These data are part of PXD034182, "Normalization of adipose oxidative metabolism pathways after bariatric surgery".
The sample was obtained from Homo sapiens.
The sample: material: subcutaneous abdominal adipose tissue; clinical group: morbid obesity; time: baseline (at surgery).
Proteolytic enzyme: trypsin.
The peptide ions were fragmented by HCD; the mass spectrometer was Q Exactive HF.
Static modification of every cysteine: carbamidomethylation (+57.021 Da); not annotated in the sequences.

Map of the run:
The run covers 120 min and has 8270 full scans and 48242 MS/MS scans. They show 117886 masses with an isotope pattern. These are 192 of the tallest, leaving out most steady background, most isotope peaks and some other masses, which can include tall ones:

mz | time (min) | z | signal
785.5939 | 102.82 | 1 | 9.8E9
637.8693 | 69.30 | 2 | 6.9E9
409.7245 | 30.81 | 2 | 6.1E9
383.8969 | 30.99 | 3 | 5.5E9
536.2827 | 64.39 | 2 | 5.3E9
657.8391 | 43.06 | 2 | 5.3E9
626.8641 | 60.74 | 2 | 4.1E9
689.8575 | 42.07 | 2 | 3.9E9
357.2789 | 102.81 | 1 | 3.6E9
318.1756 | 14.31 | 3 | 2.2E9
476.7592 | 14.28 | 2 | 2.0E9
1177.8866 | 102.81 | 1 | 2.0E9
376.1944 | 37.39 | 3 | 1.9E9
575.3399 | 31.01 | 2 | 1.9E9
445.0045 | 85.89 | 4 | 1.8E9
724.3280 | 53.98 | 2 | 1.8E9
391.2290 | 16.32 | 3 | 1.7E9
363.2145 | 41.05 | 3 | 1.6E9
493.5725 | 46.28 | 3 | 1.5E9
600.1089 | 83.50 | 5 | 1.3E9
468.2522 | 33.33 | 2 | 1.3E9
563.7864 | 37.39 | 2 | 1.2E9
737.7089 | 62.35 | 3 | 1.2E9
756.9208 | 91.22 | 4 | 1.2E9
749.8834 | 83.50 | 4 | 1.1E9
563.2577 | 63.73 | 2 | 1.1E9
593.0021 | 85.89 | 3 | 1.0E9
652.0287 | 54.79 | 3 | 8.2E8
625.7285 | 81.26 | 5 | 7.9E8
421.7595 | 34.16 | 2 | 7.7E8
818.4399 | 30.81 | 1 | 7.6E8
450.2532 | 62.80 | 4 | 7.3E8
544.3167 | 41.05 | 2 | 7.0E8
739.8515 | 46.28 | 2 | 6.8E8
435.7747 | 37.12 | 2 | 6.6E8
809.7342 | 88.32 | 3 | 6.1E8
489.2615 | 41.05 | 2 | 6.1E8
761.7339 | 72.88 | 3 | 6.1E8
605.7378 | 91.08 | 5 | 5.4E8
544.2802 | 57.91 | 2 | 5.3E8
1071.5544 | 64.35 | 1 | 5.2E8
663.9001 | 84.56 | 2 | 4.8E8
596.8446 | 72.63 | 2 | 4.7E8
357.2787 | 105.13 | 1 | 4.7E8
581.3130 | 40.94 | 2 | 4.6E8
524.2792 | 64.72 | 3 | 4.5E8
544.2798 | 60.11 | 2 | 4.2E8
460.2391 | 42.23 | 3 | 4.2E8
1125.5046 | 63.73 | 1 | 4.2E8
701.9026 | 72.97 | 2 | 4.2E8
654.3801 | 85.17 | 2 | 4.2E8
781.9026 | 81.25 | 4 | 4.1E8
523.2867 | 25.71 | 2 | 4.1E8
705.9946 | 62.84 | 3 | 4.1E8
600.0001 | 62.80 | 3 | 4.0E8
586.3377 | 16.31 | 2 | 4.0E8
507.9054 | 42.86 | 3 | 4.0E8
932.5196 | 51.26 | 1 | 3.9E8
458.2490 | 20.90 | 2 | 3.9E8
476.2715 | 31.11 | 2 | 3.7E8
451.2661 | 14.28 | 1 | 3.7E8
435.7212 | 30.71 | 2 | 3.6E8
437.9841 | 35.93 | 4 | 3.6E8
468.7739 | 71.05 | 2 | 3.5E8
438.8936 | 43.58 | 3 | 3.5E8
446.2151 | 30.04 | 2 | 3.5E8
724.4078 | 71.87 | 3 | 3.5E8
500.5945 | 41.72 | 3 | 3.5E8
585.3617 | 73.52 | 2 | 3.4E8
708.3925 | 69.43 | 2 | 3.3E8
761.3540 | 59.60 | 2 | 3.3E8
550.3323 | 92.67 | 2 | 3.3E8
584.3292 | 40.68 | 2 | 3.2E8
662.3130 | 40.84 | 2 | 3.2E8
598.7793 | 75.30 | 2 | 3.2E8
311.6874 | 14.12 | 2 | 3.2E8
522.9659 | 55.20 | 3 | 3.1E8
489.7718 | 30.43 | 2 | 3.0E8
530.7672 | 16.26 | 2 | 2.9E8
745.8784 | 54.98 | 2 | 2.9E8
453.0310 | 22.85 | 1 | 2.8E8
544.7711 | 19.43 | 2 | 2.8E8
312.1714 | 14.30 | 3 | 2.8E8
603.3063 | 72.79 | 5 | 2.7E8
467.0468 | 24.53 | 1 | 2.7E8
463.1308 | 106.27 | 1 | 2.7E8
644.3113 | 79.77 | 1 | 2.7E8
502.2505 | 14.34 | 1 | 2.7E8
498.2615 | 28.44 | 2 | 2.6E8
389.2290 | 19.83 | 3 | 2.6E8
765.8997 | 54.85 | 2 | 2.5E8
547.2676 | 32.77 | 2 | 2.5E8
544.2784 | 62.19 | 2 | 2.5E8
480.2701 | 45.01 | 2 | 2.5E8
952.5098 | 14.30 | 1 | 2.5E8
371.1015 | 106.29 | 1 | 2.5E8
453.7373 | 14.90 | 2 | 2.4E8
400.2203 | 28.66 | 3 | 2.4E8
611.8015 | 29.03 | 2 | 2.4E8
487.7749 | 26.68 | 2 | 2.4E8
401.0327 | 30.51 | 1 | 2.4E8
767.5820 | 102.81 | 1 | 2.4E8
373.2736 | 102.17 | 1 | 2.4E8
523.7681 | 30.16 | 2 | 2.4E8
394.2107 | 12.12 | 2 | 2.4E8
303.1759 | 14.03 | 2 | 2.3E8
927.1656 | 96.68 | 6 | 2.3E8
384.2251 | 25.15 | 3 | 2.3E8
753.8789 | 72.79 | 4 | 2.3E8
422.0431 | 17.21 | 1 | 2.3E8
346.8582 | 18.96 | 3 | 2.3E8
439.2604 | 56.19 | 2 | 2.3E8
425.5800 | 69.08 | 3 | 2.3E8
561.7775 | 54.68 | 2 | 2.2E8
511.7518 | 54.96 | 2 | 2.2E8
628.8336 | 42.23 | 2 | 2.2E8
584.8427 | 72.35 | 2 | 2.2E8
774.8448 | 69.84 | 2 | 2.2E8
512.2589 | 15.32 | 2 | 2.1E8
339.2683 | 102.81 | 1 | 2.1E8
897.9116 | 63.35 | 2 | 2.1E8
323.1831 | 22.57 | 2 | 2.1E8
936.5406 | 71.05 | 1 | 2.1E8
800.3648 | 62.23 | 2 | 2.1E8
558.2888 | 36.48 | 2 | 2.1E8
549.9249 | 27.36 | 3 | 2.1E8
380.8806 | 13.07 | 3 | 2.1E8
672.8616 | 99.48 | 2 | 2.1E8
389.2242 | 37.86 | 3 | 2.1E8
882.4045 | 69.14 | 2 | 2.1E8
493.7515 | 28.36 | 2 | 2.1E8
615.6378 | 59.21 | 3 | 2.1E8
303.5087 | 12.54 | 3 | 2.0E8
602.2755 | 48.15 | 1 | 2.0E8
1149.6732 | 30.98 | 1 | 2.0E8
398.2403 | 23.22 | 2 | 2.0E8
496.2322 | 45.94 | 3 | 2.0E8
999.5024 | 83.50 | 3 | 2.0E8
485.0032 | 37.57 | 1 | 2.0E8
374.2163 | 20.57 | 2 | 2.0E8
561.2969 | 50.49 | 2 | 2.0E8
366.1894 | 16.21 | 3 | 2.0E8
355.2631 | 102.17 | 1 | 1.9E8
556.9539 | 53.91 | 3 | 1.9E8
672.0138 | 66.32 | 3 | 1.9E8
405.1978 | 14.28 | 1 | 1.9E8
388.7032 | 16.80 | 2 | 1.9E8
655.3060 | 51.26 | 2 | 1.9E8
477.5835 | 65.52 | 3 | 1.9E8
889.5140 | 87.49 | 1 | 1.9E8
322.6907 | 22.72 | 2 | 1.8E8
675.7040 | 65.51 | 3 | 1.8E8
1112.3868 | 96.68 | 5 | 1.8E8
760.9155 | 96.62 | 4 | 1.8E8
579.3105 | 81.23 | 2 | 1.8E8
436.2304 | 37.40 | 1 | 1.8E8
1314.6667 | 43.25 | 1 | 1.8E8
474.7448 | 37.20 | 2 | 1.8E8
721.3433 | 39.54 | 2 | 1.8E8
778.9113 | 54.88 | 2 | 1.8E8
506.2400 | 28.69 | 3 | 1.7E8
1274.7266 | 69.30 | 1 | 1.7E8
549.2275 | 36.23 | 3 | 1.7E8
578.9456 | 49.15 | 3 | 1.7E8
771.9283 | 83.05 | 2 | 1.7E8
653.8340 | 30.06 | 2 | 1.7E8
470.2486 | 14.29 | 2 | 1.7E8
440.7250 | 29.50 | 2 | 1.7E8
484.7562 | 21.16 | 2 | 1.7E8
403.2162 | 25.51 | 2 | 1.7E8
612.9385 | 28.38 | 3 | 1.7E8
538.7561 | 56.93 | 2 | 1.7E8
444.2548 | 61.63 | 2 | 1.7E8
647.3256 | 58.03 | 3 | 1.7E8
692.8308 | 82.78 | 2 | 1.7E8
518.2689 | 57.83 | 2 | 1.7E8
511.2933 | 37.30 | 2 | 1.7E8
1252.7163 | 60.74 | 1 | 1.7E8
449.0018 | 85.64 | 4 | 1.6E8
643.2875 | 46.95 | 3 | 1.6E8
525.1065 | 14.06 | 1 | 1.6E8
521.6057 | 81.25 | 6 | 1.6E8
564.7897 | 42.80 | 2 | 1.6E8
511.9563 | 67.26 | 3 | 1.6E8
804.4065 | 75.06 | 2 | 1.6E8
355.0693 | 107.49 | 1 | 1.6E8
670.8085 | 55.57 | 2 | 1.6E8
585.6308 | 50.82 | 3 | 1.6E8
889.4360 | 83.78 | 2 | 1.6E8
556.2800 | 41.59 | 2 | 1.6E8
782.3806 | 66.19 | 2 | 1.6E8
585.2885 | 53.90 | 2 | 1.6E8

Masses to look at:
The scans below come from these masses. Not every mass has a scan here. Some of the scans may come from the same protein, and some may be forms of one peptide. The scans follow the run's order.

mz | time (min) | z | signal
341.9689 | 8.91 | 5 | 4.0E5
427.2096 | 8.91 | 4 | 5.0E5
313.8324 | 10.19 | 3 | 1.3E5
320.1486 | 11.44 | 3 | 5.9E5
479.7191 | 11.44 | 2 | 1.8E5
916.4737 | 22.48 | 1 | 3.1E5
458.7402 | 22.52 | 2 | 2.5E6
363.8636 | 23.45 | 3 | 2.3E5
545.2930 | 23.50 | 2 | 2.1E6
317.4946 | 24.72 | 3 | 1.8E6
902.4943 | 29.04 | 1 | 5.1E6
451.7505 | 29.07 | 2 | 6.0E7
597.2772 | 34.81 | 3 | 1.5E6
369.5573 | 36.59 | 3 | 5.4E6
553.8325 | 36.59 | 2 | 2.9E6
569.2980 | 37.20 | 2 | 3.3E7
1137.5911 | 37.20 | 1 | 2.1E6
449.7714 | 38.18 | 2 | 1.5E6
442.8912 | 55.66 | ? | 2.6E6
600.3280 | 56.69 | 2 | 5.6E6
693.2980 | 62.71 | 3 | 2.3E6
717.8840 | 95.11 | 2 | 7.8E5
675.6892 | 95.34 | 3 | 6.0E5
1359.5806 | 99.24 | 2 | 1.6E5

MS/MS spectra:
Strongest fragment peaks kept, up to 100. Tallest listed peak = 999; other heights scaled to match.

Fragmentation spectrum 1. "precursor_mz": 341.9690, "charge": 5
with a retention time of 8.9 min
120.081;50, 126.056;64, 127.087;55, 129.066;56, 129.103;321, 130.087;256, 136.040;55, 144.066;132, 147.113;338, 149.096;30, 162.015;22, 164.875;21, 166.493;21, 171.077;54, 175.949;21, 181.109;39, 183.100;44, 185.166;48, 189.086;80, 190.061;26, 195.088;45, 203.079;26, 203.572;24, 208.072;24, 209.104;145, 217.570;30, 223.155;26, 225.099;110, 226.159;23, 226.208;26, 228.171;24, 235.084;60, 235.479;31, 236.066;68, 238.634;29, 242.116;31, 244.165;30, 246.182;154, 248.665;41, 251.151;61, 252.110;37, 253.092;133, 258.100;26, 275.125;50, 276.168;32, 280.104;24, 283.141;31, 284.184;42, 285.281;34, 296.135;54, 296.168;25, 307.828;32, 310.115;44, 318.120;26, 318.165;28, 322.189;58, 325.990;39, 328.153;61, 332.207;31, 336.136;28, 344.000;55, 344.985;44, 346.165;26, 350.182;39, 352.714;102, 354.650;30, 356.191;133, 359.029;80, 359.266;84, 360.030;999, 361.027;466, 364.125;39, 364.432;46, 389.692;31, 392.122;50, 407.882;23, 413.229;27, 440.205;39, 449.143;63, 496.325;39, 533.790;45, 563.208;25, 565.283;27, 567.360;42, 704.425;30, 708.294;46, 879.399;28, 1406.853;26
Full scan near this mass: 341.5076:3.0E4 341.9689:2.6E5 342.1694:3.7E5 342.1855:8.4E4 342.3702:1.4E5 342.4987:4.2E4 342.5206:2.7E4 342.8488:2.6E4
Putative peptide: DTDHGPQNHHAHLVK 0.99
Protein: Cytosolic 10-formyltetrahydrofolate dehydrogenase (ALDH1L1, O75891)
Peaks accounted for:
y1-H2O: 129.103
y1-NH3: 130.087
y1: 147.113
a2: 189.086
y2-H2O: 228.171
y6+++: 235.479
y2: 246.182
y4++: 248.665
internal GPQ: 283.141
y5++: 284.184
internal DHG: 310.115
internal AHL: 322.189
internal HHA: 346.165
y6++: 352.714
y3: 359.266
y11+++: 413.229
y4: 496.325
y5: 567.360
y6: 704.425

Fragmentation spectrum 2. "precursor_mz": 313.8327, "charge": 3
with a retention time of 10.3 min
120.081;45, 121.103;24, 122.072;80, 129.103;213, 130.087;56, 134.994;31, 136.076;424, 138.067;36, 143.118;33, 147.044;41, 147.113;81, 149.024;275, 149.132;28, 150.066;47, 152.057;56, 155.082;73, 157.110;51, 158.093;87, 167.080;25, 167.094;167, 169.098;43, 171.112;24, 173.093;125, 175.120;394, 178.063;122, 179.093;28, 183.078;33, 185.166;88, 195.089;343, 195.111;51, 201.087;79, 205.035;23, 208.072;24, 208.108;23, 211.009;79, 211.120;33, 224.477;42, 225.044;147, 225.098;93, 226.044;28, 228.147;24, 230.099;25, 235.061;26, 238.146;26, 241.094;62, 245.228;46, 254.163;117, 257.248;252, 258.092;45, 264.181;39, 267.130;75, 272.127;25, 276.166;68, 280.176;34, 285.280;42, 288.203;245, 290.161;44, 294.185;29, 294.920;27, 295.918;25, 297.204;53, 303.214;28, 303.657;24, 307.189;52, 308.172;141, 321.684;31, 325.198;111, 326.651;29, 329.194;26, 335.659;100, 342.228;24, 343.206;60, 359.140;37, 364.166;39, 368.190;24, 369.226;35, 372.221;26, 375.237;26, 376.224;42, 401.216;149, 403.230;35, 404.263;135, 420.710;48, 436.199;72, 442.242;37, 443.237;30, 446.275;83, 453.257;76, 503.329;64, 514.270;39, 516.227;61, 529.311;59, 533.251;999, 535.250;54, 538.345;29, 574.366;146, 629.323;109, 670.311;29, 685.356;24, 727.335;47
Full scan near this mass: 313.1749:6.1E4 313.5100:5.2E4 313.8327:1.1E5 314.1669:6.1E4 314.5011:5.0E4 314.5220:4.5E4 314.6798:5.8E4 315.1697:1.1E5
Putative peptide: VLGHPCTR 0.99
Protein: Receptor-type tyrosine-protein phosphatase mu (PTPRM, P28827)
Peaks accounted for:
y1-H2O: 157.110
y1-NH3: 158.093
y1: 175.120
a2: 185.166
y4++: 267.130
y2: 276.166
internal LGH: 308.172
y5-H2O++: 326.651
y5++: 335.659
internal PCT: 359.140
y6++: 364.166
y7++: 420.710
y3: 436.199
y4-NH3: 516.227
y4: 533.251
y5: 670.311
y6: 727.335

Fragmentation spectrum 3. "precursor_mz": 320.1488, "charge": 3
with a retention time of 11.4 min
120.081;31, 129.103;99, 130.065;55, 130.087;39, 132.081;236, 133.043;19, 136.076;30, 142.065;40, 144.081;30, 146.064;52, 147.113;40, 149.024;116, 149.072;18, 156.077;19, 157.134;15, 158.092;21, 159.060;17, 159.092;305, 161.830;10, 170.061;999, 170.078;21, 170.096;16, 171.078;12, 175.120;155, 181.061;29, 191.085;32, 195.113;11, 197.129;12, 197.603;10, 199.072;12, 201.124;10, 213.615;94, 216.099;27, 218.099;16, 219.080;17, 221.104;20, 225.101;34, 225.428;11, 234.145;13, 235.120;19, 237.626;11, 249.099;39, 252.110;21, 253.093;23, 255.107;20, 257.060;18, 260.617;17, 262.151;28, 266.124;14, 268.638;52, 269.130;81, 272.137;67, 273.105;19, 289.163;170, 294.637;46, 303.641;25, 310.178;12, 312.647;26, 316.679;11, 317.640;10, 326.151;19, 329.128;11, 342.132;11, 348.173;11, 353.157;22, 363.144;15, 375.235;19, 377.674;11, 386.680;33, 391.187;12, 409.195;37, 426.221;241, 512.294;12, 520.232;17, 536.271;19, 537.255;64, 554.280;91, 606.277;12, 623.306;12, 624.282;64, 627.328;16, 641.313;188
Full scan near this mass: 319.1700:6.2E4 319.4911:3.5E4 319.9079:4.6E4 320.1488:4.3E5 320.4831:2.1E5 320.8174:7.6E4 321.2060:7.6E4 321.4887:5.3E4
Putative peptide: WMSQHNR 0.99
Protein: Platelet-activating factor acetylhydrolase IB subunit alpha2 (PAFAH1B2, P68402)
Peaks accounted for:
y1-NH3: 158.092
W immonium: 159.092
y1: 175.120
y3++: 213.615
y4-NH3++: 269.130
y2-NH3: 272.137
y2: 289.163
y5-NH3++: 312.647
internal SQH: 353.157
y6-H2O++: 377.674
y6++: 386.680
y3-NH3: 409.195
y3: 426.221
y4-H2O: 536.271
y4-NH3: 537.255
y4: 554.280
y5-H2O: 623.306
y5-NH3: 624.282
y5: 641.313

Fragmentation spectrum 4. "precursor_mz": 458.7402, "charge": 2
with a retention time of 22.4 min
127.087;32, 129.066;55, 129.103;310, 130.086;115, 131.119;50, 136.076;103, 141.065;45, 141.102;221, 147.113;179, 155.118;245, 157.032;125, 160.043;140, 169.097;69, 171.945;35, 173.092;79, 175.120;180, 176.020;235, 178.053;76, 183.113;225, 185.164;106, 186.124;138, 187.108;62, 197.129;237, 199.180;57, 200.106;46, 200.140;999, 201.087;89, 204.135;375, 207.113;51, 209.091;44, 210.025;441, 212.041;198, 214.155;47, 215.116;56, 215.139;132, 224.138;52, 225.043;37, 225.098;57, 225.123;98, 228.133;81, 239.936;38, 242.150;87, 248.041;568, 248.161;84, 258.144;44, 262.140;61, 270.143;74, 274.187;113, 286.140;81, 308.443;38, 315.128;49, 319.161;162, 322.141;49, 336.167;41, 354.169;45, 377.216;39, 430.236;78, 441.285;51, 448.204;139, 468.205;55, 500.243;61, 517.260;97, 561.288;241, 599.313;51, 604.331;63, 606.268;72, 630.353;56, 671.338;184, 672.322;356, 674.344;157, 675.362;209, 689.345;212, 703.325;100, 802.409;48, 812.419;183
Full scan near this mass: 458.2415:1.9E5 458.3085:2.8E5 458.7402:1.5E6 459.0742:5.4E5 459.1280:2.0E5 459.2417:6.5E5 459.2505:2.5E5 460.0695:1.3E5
Putative peptide: NIQLEDGK 0.99
Protein: Cytosolic 10-formyltetrahydrofolate dehydrogenase (ALDH1L1, O75891)
Peaks accounted for:
y1-H2O: 129.103
y1-NH3: 130.086
y1: 147.113
y2-H2O: 186.124
y2-NH3: 187.108
a2: 200.140
y2: 204.135
b2: 228.133
y3: 319.161
y6-H2O++: 336.167
y4: 448.204
y5: 561.288
y6-H2O: 671.338
y6-NH3: 672.322
y6: 689.345

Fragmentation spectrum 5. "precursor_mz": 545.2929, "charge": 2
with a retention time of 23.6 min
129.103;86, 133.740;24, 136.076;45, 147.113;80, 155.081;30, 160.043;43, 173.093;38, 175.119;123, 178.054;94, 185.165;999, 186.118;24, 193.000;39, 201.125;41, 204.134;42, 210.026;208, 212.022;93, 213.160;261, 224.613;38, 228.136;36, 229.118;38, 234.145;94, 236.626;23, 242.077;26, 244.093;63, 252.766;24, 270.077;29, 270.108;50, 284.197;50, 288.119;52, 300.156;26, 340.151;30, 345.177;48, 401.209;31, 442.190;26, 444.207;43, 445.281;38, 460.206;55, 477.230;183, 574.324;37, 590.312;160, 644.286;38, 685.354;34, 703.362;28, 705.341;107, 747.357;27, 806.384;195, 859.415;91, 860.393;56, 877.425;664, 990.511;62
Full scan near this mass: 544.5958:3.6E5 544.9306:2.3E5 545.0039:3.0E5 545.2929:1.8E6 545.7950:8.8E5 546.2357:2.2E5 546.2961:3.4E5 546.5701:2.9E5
Putative peptide: VIATDINESK 0.99
Protein: Dehydrogenase/reductase SDR family member 6 (BDH2, Q9BUT1)
Peaks accounted for:
y1-H2O: 129.103
y1: 147.113
internal AT-H2O: 155.081
internal AT: 173.093
a2: 185.165
internal DI-CO: 201.125
b2: 213.160
internal IN: 228.136
internal DI: 229.118
y2: 234.145
internal NE: 244.093
internal ATD-H2O: 270.108
b3: 284.197
internal ATD: 288.119
y3-H2O: 345.177
internal TDIN: 444.207
y4-NH3: 460.206
y4: 477.230
y5: 590.312
y6: 705.341
y7: 806.384
y8-H2O: 859.415
y8-NH3: 860.393
y8: 877.425
y9: 990.511

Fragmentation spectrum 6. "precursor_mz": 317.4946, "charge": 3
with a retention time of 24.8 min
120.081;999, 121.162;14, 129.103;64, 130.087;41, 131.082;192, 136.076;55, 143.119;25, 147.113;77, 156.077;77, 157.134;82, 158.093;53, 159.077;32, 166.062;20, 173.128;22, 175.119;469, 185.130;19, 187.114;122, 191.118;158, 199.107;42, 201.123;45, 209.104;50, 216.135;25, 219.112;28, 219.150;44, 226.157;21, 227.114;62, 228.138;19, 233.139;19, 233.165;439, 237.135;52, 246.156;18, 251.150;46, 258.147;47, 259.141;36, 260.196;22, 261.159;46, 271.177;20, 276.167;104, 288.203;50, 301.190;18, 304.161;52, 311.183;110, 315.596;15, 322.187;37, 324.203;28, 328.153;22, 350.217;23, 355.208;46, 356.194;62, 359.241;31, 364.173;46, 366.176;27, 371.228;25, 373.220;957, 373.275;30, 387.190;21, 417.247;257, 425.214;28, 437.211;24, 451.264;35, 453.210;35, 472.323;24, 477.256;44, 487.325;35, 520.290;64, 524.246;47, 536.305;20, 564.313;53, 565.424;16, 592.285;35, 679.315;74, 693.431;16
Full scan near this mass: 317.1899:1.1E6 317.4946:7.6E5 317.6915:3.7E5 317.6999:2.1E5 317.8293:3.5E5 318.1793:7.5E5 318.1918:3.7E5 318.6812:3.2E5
Putative peptide: GQASSFPTR 0.80; or another sequence or form 0.20
Protein: Isoform 3 of Nuclear envelope pore membrane protein POM 121 (POM121, Q96HA1-3), if the peptide is right
Peaks accounted for:
F immonium: 120.081
internal AS-CO: 131.082
a2: 158.093
internal AS: 159.077
y1: 175.119
y3++: 187.114
internal PT: 199.107
y2-NH3: 259.141
y2: 276.167
y5++: 304.161
y3-H2O: 355.208
y3-NH3: 356.194
y3: 373.220
y4: 520.290

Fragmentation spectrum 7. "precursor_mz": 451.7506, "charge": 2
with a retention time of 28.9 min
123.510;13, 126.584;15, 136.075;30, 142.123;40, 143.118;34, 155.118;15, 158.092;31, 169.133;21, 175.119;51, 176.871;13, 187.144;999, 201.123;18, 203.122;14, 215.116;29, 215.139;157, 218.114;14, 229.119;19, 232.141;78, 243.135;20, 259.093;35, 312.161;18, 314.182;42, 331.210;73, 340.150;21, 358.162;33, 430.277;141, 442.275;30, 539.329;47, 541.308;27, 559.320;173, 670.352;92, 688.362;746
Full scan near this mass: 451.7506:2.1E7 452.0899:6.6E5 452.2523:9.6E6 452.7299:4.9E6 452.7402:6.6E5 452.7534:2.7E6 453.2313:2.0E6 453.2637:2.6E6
Putative peptide: TIEEVVGR 0.99
Protein: Aldehyde dehydrogenase, mitochondrial (ALDH2, P05091)
Peaks accounted for:
y1-NH3: 158.092
y1: 175.119
a2: 187.144
internal EV-CO: 201.123
y2-NH3: 215.116
b2: 215.139
internal EV: 229.119
y2: 232.141
internal IE: 243.135
internal EE: 259.093
y3-NH3: 314.182
y3: 331.210
internal EEV-H2O: 340.150
internal EEV: 358.162
y4: 430.277
y5-H2O: 541.308
y5: 559.320
y6-H2O: 670.352
y6: 688.362

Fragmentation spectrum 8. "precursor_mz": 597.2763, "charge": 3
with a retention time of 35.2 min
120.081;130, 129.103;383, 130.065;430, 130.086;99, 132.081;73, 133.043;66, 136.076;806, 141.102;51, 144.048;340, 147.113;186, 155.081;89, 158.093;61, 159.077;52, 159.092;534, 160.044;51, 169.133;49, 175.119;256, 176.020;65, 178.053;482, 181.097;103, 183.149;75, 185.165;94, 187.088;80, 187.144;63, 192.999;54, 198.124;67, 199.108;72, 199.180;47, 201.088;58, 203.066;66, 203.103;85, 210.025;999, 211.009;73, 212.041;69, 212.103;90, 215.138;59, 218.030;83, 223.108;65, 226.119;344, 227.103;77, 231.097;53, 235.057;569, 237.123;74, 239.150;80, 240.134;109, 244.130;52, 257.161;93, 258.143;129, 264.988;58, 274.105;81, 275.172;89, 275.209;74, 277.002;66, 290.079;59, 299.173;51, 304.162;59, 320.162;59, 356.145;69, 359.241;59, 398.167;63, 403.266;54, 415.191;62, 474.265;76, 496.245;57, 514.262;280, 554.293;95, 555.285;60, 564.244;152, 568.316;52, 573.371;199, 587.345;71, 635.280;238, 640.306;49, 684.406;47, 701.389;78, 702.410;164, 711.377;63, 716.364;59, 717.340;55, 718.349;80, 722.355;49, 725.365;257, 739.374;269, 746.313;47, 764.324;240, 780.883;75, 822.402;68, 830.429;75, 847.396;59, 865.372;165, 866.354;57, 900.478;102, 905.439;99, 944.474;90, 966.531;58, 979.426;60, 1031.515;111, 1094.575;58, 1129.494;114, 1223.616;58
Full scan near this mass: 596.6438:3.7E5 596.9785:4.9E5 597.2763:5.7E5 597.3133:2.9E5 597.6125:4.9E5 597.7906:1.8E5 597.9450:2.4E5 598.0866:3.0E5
Putative peptide: GNDKVPGAWTEACEQK 0.99
Protein: Cytosolic 10-formyltetrahydrofolate dehydrogenase (ALDH1L1, O75891)
Peaks accounted for:
y1-H2O: 129.103
y1-NH3: 130.086
C(cam) immonium: 133.043
y1: 147.113
W immonium: 159.092
internal PGA: 226.119
y2-H2O: 257.161
y2-NH3: 258.143
y2: 275.172
b4-NH3: 398.167
b4: 415.191
b5: 514.262
y4: 564.244
y5: 635.280
a8: 711.377
b8: 739.374
y6-H2O: 746.313
y6: 764.324
y7: 865.372

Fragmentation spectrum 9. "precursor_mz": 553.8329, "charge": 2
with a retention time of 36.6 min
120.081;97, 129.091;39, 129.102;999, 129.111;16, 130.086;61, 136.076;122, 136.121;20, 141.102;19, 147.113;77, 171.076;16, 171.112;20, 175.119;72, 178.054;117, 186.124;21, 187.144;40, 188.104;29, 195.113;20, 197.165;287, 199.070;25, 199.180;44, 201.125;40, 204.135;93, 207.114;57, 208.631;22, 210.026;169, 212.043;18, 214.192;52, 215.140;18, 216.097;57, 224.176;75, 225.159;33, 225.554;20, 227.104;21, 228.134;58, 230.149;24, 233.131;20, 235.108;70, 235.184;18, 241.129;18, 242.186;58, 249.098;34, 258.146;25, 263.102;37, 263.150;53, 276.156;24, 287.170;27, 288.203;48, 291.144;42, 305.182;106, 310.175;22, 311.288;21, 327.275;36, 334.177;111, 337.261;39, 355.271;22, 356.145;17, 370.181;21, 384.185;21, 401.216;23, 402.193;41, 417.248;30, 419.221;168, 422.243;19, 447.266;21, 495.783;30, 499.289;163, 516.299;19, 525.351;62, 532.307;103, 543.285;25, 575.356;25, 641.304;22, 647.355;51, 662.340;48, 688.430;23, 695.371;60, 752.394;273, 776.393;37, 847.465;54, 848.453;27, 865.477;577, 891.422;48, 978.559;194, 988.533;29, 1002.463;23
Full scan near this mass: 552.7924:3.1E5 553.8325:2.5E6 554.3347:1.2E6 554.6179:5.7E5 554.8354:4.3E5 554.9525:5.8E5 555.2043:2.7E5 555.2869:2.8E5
Putative peptide: KILGYINTGK 0.99
Protein: Aldehyde dehydrogenase, mitochondrial (ALDH2, P05091)
Peaks accounted for:
y1-H2O: 129.102
y1-NH3: 130.086
Y immonium: 136.076
y1: 147.113
y2-H2O: 186.124
y2: 204.135
a2: 214.192
b2-H2O: 224.176
b2-NH3: 225.159
b2: 242.186
y5-NH3++: 258.146
y3-H2O: 287.170
y3: 305.182
a3: 327.275
internal LGY: 334.177
b3-H2O: 337.261
b3: 355.271
y4-H2O: 401.216
y4-NH3: 402.193
y4: 419.221
y5: 532.307
b5: 575.356
b6: 688.430
y6: 695.371
y7: 752.394
y8-H2O: 847.465
y8-NH3: 848.453
y8: 865.477
y9: 978.559
Apparently also in the isolation window: NTDEMVELR (2+), giving y1 175.119, b2 216.097, y2 288.203, y3 417.248, y5 647.355, y6 776.393, y7 891.422

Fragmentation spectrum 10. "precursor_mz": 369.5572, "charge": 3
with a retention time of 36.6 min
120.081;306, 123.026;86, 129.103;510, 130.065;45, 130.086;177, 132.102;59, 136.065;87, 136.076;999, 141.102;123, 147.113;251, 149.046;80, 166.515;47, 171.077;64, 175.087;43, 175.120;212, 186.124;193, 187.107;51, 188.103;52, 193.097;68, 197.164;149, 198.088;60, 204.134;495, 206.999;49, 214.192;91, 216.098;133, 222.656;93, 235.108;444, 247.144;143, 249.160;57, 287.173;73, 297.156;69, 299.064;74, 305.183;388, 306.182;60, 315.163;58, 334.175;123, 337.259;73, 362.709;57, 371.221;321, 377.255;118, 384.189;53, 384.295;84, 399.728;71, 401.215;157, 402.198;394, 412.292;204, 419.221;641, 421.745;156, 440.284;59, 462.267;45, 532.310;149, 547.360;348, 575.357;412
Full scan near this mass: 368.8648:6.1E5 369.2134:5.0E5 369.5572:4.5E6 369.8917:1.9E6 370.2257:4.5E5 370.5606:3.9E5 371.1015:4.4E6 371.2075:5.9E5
The same neutral mass as scan 9, in a different charge state and at about the same time. Recurring here: that scan's b5, y1, y2, y3, y4 and y5.
Putative peptide: KILGYINTGK 0.99
Protein: Aldehyde dehydrogenase, mitochondrial (ALDH2, P05091)
Peaks accounted for:
y1-H2O: 129.103
y1-NH3: 130.086
Y immonium: 136.076
y1: 147.113
y2-H2O: 186.124
y2-NH3: 187.107
internal NT-CO: 188.103
internal NT-H2O: 198.088
y2: 204.134
a2: 214.192
internal NT: 216.098
y3-H2O: 287.173
y3: 305.183
internal LGY: 334.175
b3-H2O: 337.259
a4: 384.295
y4-H2O: 401.215
y4-NH3: 402.198
b4: 412.292
y4: 419.221
y5: 532.310
a5: 547.360
b5: 575.357

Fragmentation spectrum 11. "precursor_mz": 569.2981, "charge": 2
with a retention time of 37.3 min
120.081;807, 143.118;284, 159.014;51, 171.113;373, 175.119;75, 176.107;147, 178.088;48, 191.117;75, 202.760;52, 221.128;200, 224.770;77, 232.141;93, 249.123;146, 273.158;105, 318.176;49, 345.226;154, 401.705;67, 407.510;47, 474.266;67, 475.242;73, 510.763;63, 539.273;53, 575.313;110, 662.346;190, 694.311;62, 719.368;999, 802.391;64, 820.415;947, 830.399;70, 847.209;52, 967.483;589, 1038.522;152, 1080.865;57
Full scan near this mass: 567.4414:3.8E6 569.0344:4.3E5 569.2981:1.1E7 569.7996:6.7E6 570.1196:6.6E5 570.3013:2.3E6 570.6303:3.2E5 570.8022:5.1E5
Putative peptide: VAFTGSTEIGR 0.99
Protein: Aldehyde dehydrogenase, mitochondrial (ALDH2, P05091)
Peaks accounted for:
F immonium: 120.081
a2: 143.118
b2: 171.113
y1: 175.119
internal FT-CO: 221.128
y2: 232.141
internal FT: 249.123
y3: 345.226
y8-H2O++: 401.705
y4: 474.266
y9-H2O++: 475.242
y10-H2O++: 510.763
y5: 575.313
y6: 662.346
y7: 719.368
y8: 820.415
y9: 967.483
y10: 1038.522

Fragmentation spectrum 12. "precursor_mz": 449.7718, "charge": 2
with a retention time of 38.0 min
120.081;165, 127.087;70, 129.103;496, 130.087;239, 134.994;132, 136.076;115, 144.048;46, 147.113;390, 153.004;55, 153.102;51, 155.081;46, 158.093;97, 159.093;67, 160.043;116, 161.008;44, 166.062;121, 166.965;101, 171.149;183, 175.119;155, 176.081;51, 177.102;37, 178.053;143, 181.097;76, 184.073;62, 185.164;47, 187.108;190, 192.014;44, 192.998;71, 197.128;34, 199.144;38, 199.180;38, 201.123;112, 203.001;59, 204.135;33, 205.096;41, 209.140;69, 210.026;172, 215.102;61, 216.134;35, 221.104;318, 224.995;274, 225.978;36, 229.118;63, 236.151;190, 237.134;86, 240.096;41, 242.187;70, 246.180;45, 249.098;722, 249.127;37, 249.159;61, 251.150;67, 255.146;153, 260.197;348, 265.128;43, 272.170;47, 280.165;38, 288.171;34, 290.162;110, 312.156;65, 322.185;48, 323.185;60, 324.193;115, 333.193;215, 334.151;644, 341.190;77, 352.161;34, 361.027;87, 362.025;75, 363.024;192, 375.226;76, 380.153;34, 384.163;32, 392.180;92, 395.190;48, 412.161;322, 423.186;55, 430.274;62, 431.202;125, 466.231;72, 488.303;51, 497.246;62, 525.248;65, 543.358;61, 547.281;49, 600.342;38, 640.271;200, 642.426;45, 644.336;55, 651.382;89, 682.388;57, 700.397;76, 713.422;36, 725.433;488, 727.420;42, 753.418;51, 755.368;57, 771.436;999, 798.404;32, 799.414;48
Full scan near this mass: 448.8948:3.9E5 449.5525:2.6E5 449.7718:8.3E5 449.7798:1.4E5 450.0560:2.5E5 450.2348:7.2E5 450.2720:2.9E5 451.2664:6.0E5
Putative peptide: KGPQIDIK 0.90
Protein: Protein AHNAK2 (AHNAK2, Q8IVF2)
Peaks accounted for:
y1-H2O: 129.103
y1-NH3: 130.087
y1: 147.113
y2-H2O: 242.187
y2: 260.197
y3: 375.226
y4: 488.303
y6: 713.422
y7-NH3: 753.418

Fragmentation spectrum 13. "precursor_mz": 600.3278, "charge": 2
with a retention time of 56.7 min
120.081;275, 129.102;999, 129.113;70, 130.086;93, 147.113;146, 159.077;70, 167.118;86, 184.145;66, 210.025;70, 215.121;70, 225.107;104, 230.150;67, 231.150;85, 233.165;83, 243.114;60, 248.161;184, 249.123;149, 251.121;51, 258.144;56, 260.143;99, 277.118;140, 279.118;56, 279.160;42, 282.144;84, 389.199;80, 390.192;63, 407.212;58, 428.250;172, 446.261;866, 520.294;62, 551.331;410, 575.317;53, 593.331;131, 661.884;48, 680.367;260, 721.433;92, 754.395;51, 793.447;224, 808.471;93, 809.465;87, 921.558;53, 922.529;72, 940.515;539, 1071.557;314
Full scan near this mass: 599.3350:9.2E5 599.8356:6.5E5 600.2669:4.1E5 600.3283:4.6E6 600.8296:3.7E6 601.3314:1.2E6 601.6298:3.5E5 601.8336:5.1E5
Putative peptide: FKMLSFGVSAL 0.50; or another sequence or form 0.50
Protein: Protein AHNAK2 (AHNAK2, Q8IVF2), if the peptide is right
Peaks accounted for:
F immonium: 120.081
internal VSA: 258.144
b3-H2O: 389.199
b3: 407.212
y5-H2O: 428.250
y5: 446.261
b4: 520.294
y6-H2O: 575.317
y6: 593.331
y7: 680.367
b6: 754.395
y8: 793.447

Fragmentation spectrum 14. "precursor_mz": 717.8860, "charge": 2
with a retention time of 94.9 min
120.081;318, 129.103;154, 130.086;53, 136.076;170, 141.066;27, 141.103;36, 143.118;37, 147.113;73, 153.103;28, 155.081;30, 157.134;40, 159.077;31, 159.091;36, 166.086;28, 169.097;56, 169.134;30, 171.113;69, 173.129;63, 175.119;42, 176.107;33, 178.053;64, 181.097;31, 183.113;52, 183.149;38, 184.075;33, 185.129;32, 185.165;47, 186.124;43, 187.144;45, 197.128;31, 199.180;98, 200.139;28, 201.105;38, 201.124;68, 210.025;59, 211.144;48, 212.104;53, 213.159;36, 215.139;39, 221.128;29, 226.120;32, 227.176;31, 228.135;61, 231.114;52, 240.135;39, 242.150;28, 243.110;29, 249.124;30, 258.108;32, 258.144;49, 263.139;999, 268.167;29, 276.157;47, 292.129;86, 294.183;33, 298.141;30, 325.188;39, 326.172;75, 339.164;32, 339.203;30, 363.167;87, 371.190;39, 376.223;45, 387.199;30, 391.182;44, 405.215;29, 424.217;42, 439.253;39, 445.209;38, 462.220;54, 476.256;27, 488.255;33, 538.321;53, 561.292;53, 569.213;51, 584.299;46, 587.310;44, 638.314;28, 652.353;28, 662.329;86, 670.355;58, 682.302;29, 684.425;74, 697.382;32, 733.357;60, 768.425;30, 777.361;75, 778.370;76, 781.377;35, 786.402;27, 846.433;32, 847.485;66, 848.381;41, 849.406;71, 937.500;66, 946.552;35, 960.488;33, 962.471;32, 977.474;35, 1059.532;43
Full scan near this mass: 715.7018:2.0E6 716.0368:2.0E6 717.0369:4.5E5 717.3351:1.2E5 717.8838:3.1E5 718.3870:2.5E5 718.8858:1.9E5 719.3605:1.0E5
Putative peptide: YQALGAELNVLPF 0.99
Protein: Cytosolic 10-formyltetrahydrofolate dehydrogenase (ALDH1L1, O75891)
Peaks accounted for:
F immonium: 120.081
Y immonium: 136.076
y1: 166.086
internal ALG: 242.150
internal GAE: 258.108
y2: 263.139
b2: 292.129
b3: 363.167
internal LGAE: 371.190
y3: 376.223
b4: 476.256
b7: 733.357
b8: 846.433
b9: 960.488
b10: 1059.532

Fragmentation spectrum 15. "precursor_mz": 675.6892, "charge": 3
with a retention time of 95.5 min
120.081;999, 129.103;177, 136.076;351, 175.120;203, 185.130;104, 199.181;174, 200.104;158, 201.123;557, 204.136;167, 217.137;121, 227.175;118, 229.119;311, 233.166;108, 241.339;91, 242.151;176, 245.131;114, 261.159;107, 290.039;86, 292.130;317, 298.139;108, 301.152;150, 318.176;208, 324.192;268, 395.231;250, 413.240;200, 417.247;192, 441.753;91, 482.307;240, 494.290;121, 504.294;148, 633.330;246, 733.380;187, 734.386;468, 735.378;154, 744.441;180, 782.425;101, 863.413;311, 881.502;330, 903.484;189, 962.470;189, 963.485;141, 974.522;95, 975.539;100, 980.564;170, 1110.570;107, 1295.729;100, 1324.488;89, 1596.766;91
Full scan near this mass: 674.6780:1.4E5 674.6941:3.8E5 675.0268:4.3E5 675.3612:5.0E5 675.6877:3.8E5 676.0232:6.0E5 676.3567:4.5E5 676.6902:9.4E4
Putative peptide: EVIAVYQLFVETTDVNGK 0.90
Protein: Cadherin-13 (CDH13, P55290)
Peaks accounted for:
F immonium: 120.081
y1-H2O: 129.103
Y immonium: 136.076
internal IA: 185.130
a2: 201.123
y2: 204.136
b2: 229.119
internal LF-CO: 233.166
internal QL: 242.151
internal LF: 261.159
internal YQ: 292.130
y3-NH3: 301.152
y3: 318.176
b3-H2O: 324.192
b4-H2O: 395.231
b4: 413.240
y4: 417.247
b5-H2O: 494.290
y6: 633.330
y8: 863.413
y9: 962.470

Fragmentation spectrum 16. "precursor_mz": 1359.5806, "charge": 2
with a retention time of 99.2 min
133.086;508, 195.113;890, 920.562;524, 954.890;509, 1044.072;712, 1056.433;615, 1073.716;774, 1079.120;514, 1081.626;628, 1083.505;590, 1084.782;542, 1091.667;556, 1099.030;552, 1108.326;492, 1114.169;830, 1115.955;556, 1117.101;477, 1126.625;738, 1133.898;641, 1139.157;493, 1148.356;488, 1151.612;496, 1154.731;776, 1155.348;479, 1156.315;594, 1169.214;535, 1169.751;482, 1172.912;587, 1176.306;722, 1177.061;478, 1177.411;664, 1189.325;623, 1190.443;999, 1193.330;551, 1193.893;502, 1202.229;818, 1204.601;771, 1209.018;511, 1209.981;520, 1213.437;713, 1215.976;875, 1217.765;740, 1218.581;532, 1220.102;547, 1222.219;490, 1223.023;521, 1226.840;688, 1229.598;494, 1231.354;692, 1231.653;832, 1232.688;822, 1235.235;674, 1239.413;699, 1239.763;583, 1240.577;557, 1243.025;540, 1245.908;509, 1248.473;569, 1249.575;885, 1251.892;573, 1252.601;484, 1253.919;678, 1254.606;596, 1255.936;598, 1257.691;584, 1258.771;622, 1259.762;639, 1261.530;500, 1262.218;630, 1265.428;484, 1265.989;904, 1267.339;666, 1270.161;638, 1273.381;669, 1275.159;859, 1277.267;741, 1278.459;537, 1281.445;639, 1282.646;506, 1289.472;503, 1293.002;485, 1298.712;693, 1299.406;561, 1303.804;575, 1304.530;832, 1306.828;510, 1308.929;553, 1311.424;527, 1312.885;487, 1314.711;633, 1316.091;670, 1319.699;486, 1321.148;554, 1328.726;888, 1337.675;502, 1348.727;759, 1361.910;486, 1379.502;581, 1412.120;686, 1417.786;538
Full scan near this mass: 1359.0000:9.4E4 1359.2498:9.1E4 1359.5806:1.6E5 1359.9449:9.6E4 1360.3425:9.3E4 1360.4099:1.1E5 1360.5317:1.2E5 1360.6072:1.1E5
Putative peptide: no confident match

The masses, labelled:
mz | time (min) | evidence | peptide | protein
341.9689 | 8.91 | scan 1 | DTDHGPQNHHAHLVK | ALDH1L1
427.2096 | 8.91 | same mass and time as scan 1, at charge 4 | DTDHGPQNHHAHLVK | ALDH1L1
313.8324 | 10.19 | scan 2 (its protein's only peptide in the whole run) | VLGHPCTR | PTPRM (rests on one peptide)
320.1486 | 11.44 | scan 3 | WMSQHNR | PAFAH1B2
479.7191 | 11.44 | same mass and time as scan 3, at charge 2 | WMSQHNR | PAFAH1B2
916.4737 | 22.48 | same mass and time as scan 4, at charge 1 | NIQLEDGK | ALDH1L1
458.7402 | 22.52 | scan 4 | NIQLEDGK | ALDH1L1
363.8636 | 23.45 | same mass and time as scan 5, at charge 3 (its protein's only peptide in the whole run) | VIATDINESK | BDH2 (rests on one peptide)
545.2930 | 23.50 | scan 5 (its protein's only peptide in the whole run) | VIATDINESK | BDH2 (rests on one peptide)
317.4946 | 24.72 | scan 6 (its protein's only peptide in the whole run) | GQASSFPTR (uncertain) | POM121, if the peptide is right (rests on one peptide)
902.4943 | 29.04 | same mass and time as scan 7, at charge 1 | TIEEVVGR | ALDH2
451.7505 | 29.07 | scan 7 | TIEEVVGR | ALDH2
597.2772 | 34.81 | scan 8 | GNDKVPGAWTEACEQK | ALDH1L1
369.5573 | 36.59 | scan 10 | KILGYINTGK | ALDH2
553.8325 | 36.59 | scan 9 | KILGYINTGK | ALDH2
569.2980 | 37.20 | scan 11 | VAFTGSTEIGR | ALDH2
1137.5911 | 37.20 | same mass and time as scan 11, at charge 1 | VAFTGSTEIGR | ALDH2
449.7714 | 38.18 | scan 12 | KGPQIDIK | AHNAK2
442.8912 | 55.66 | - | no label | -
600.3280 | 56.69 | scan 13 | FKMLSFGVSAL (uncertain) | AHNAK2, if the peptide is right
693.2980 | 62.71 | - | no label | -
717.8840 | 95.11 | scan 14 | YQALGAELNVLPF | ALDH1L1
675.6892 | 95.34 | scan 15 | EVIAVYQLFVETTDVNGK | CDH13
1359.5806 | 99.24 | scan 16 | no label | -

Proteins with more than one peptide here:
- Scans 1, 4, 8 and 14: 4 peptides of Cytosolic 10-formyltetrahydrofolate dehydrogenase (ALDH1L1, O75891). These scans cover residues 73-85, 226-241, 291-298 and 743-757 of its 902 residues.
- Scans 7, 9, 10 and 11: 3 peptides of Aldehyde dehydrogenase, mitochondrial (ALDH2, P05091). These scans cover residues 258-268, 369-378 and 429-436 of its 517 residues.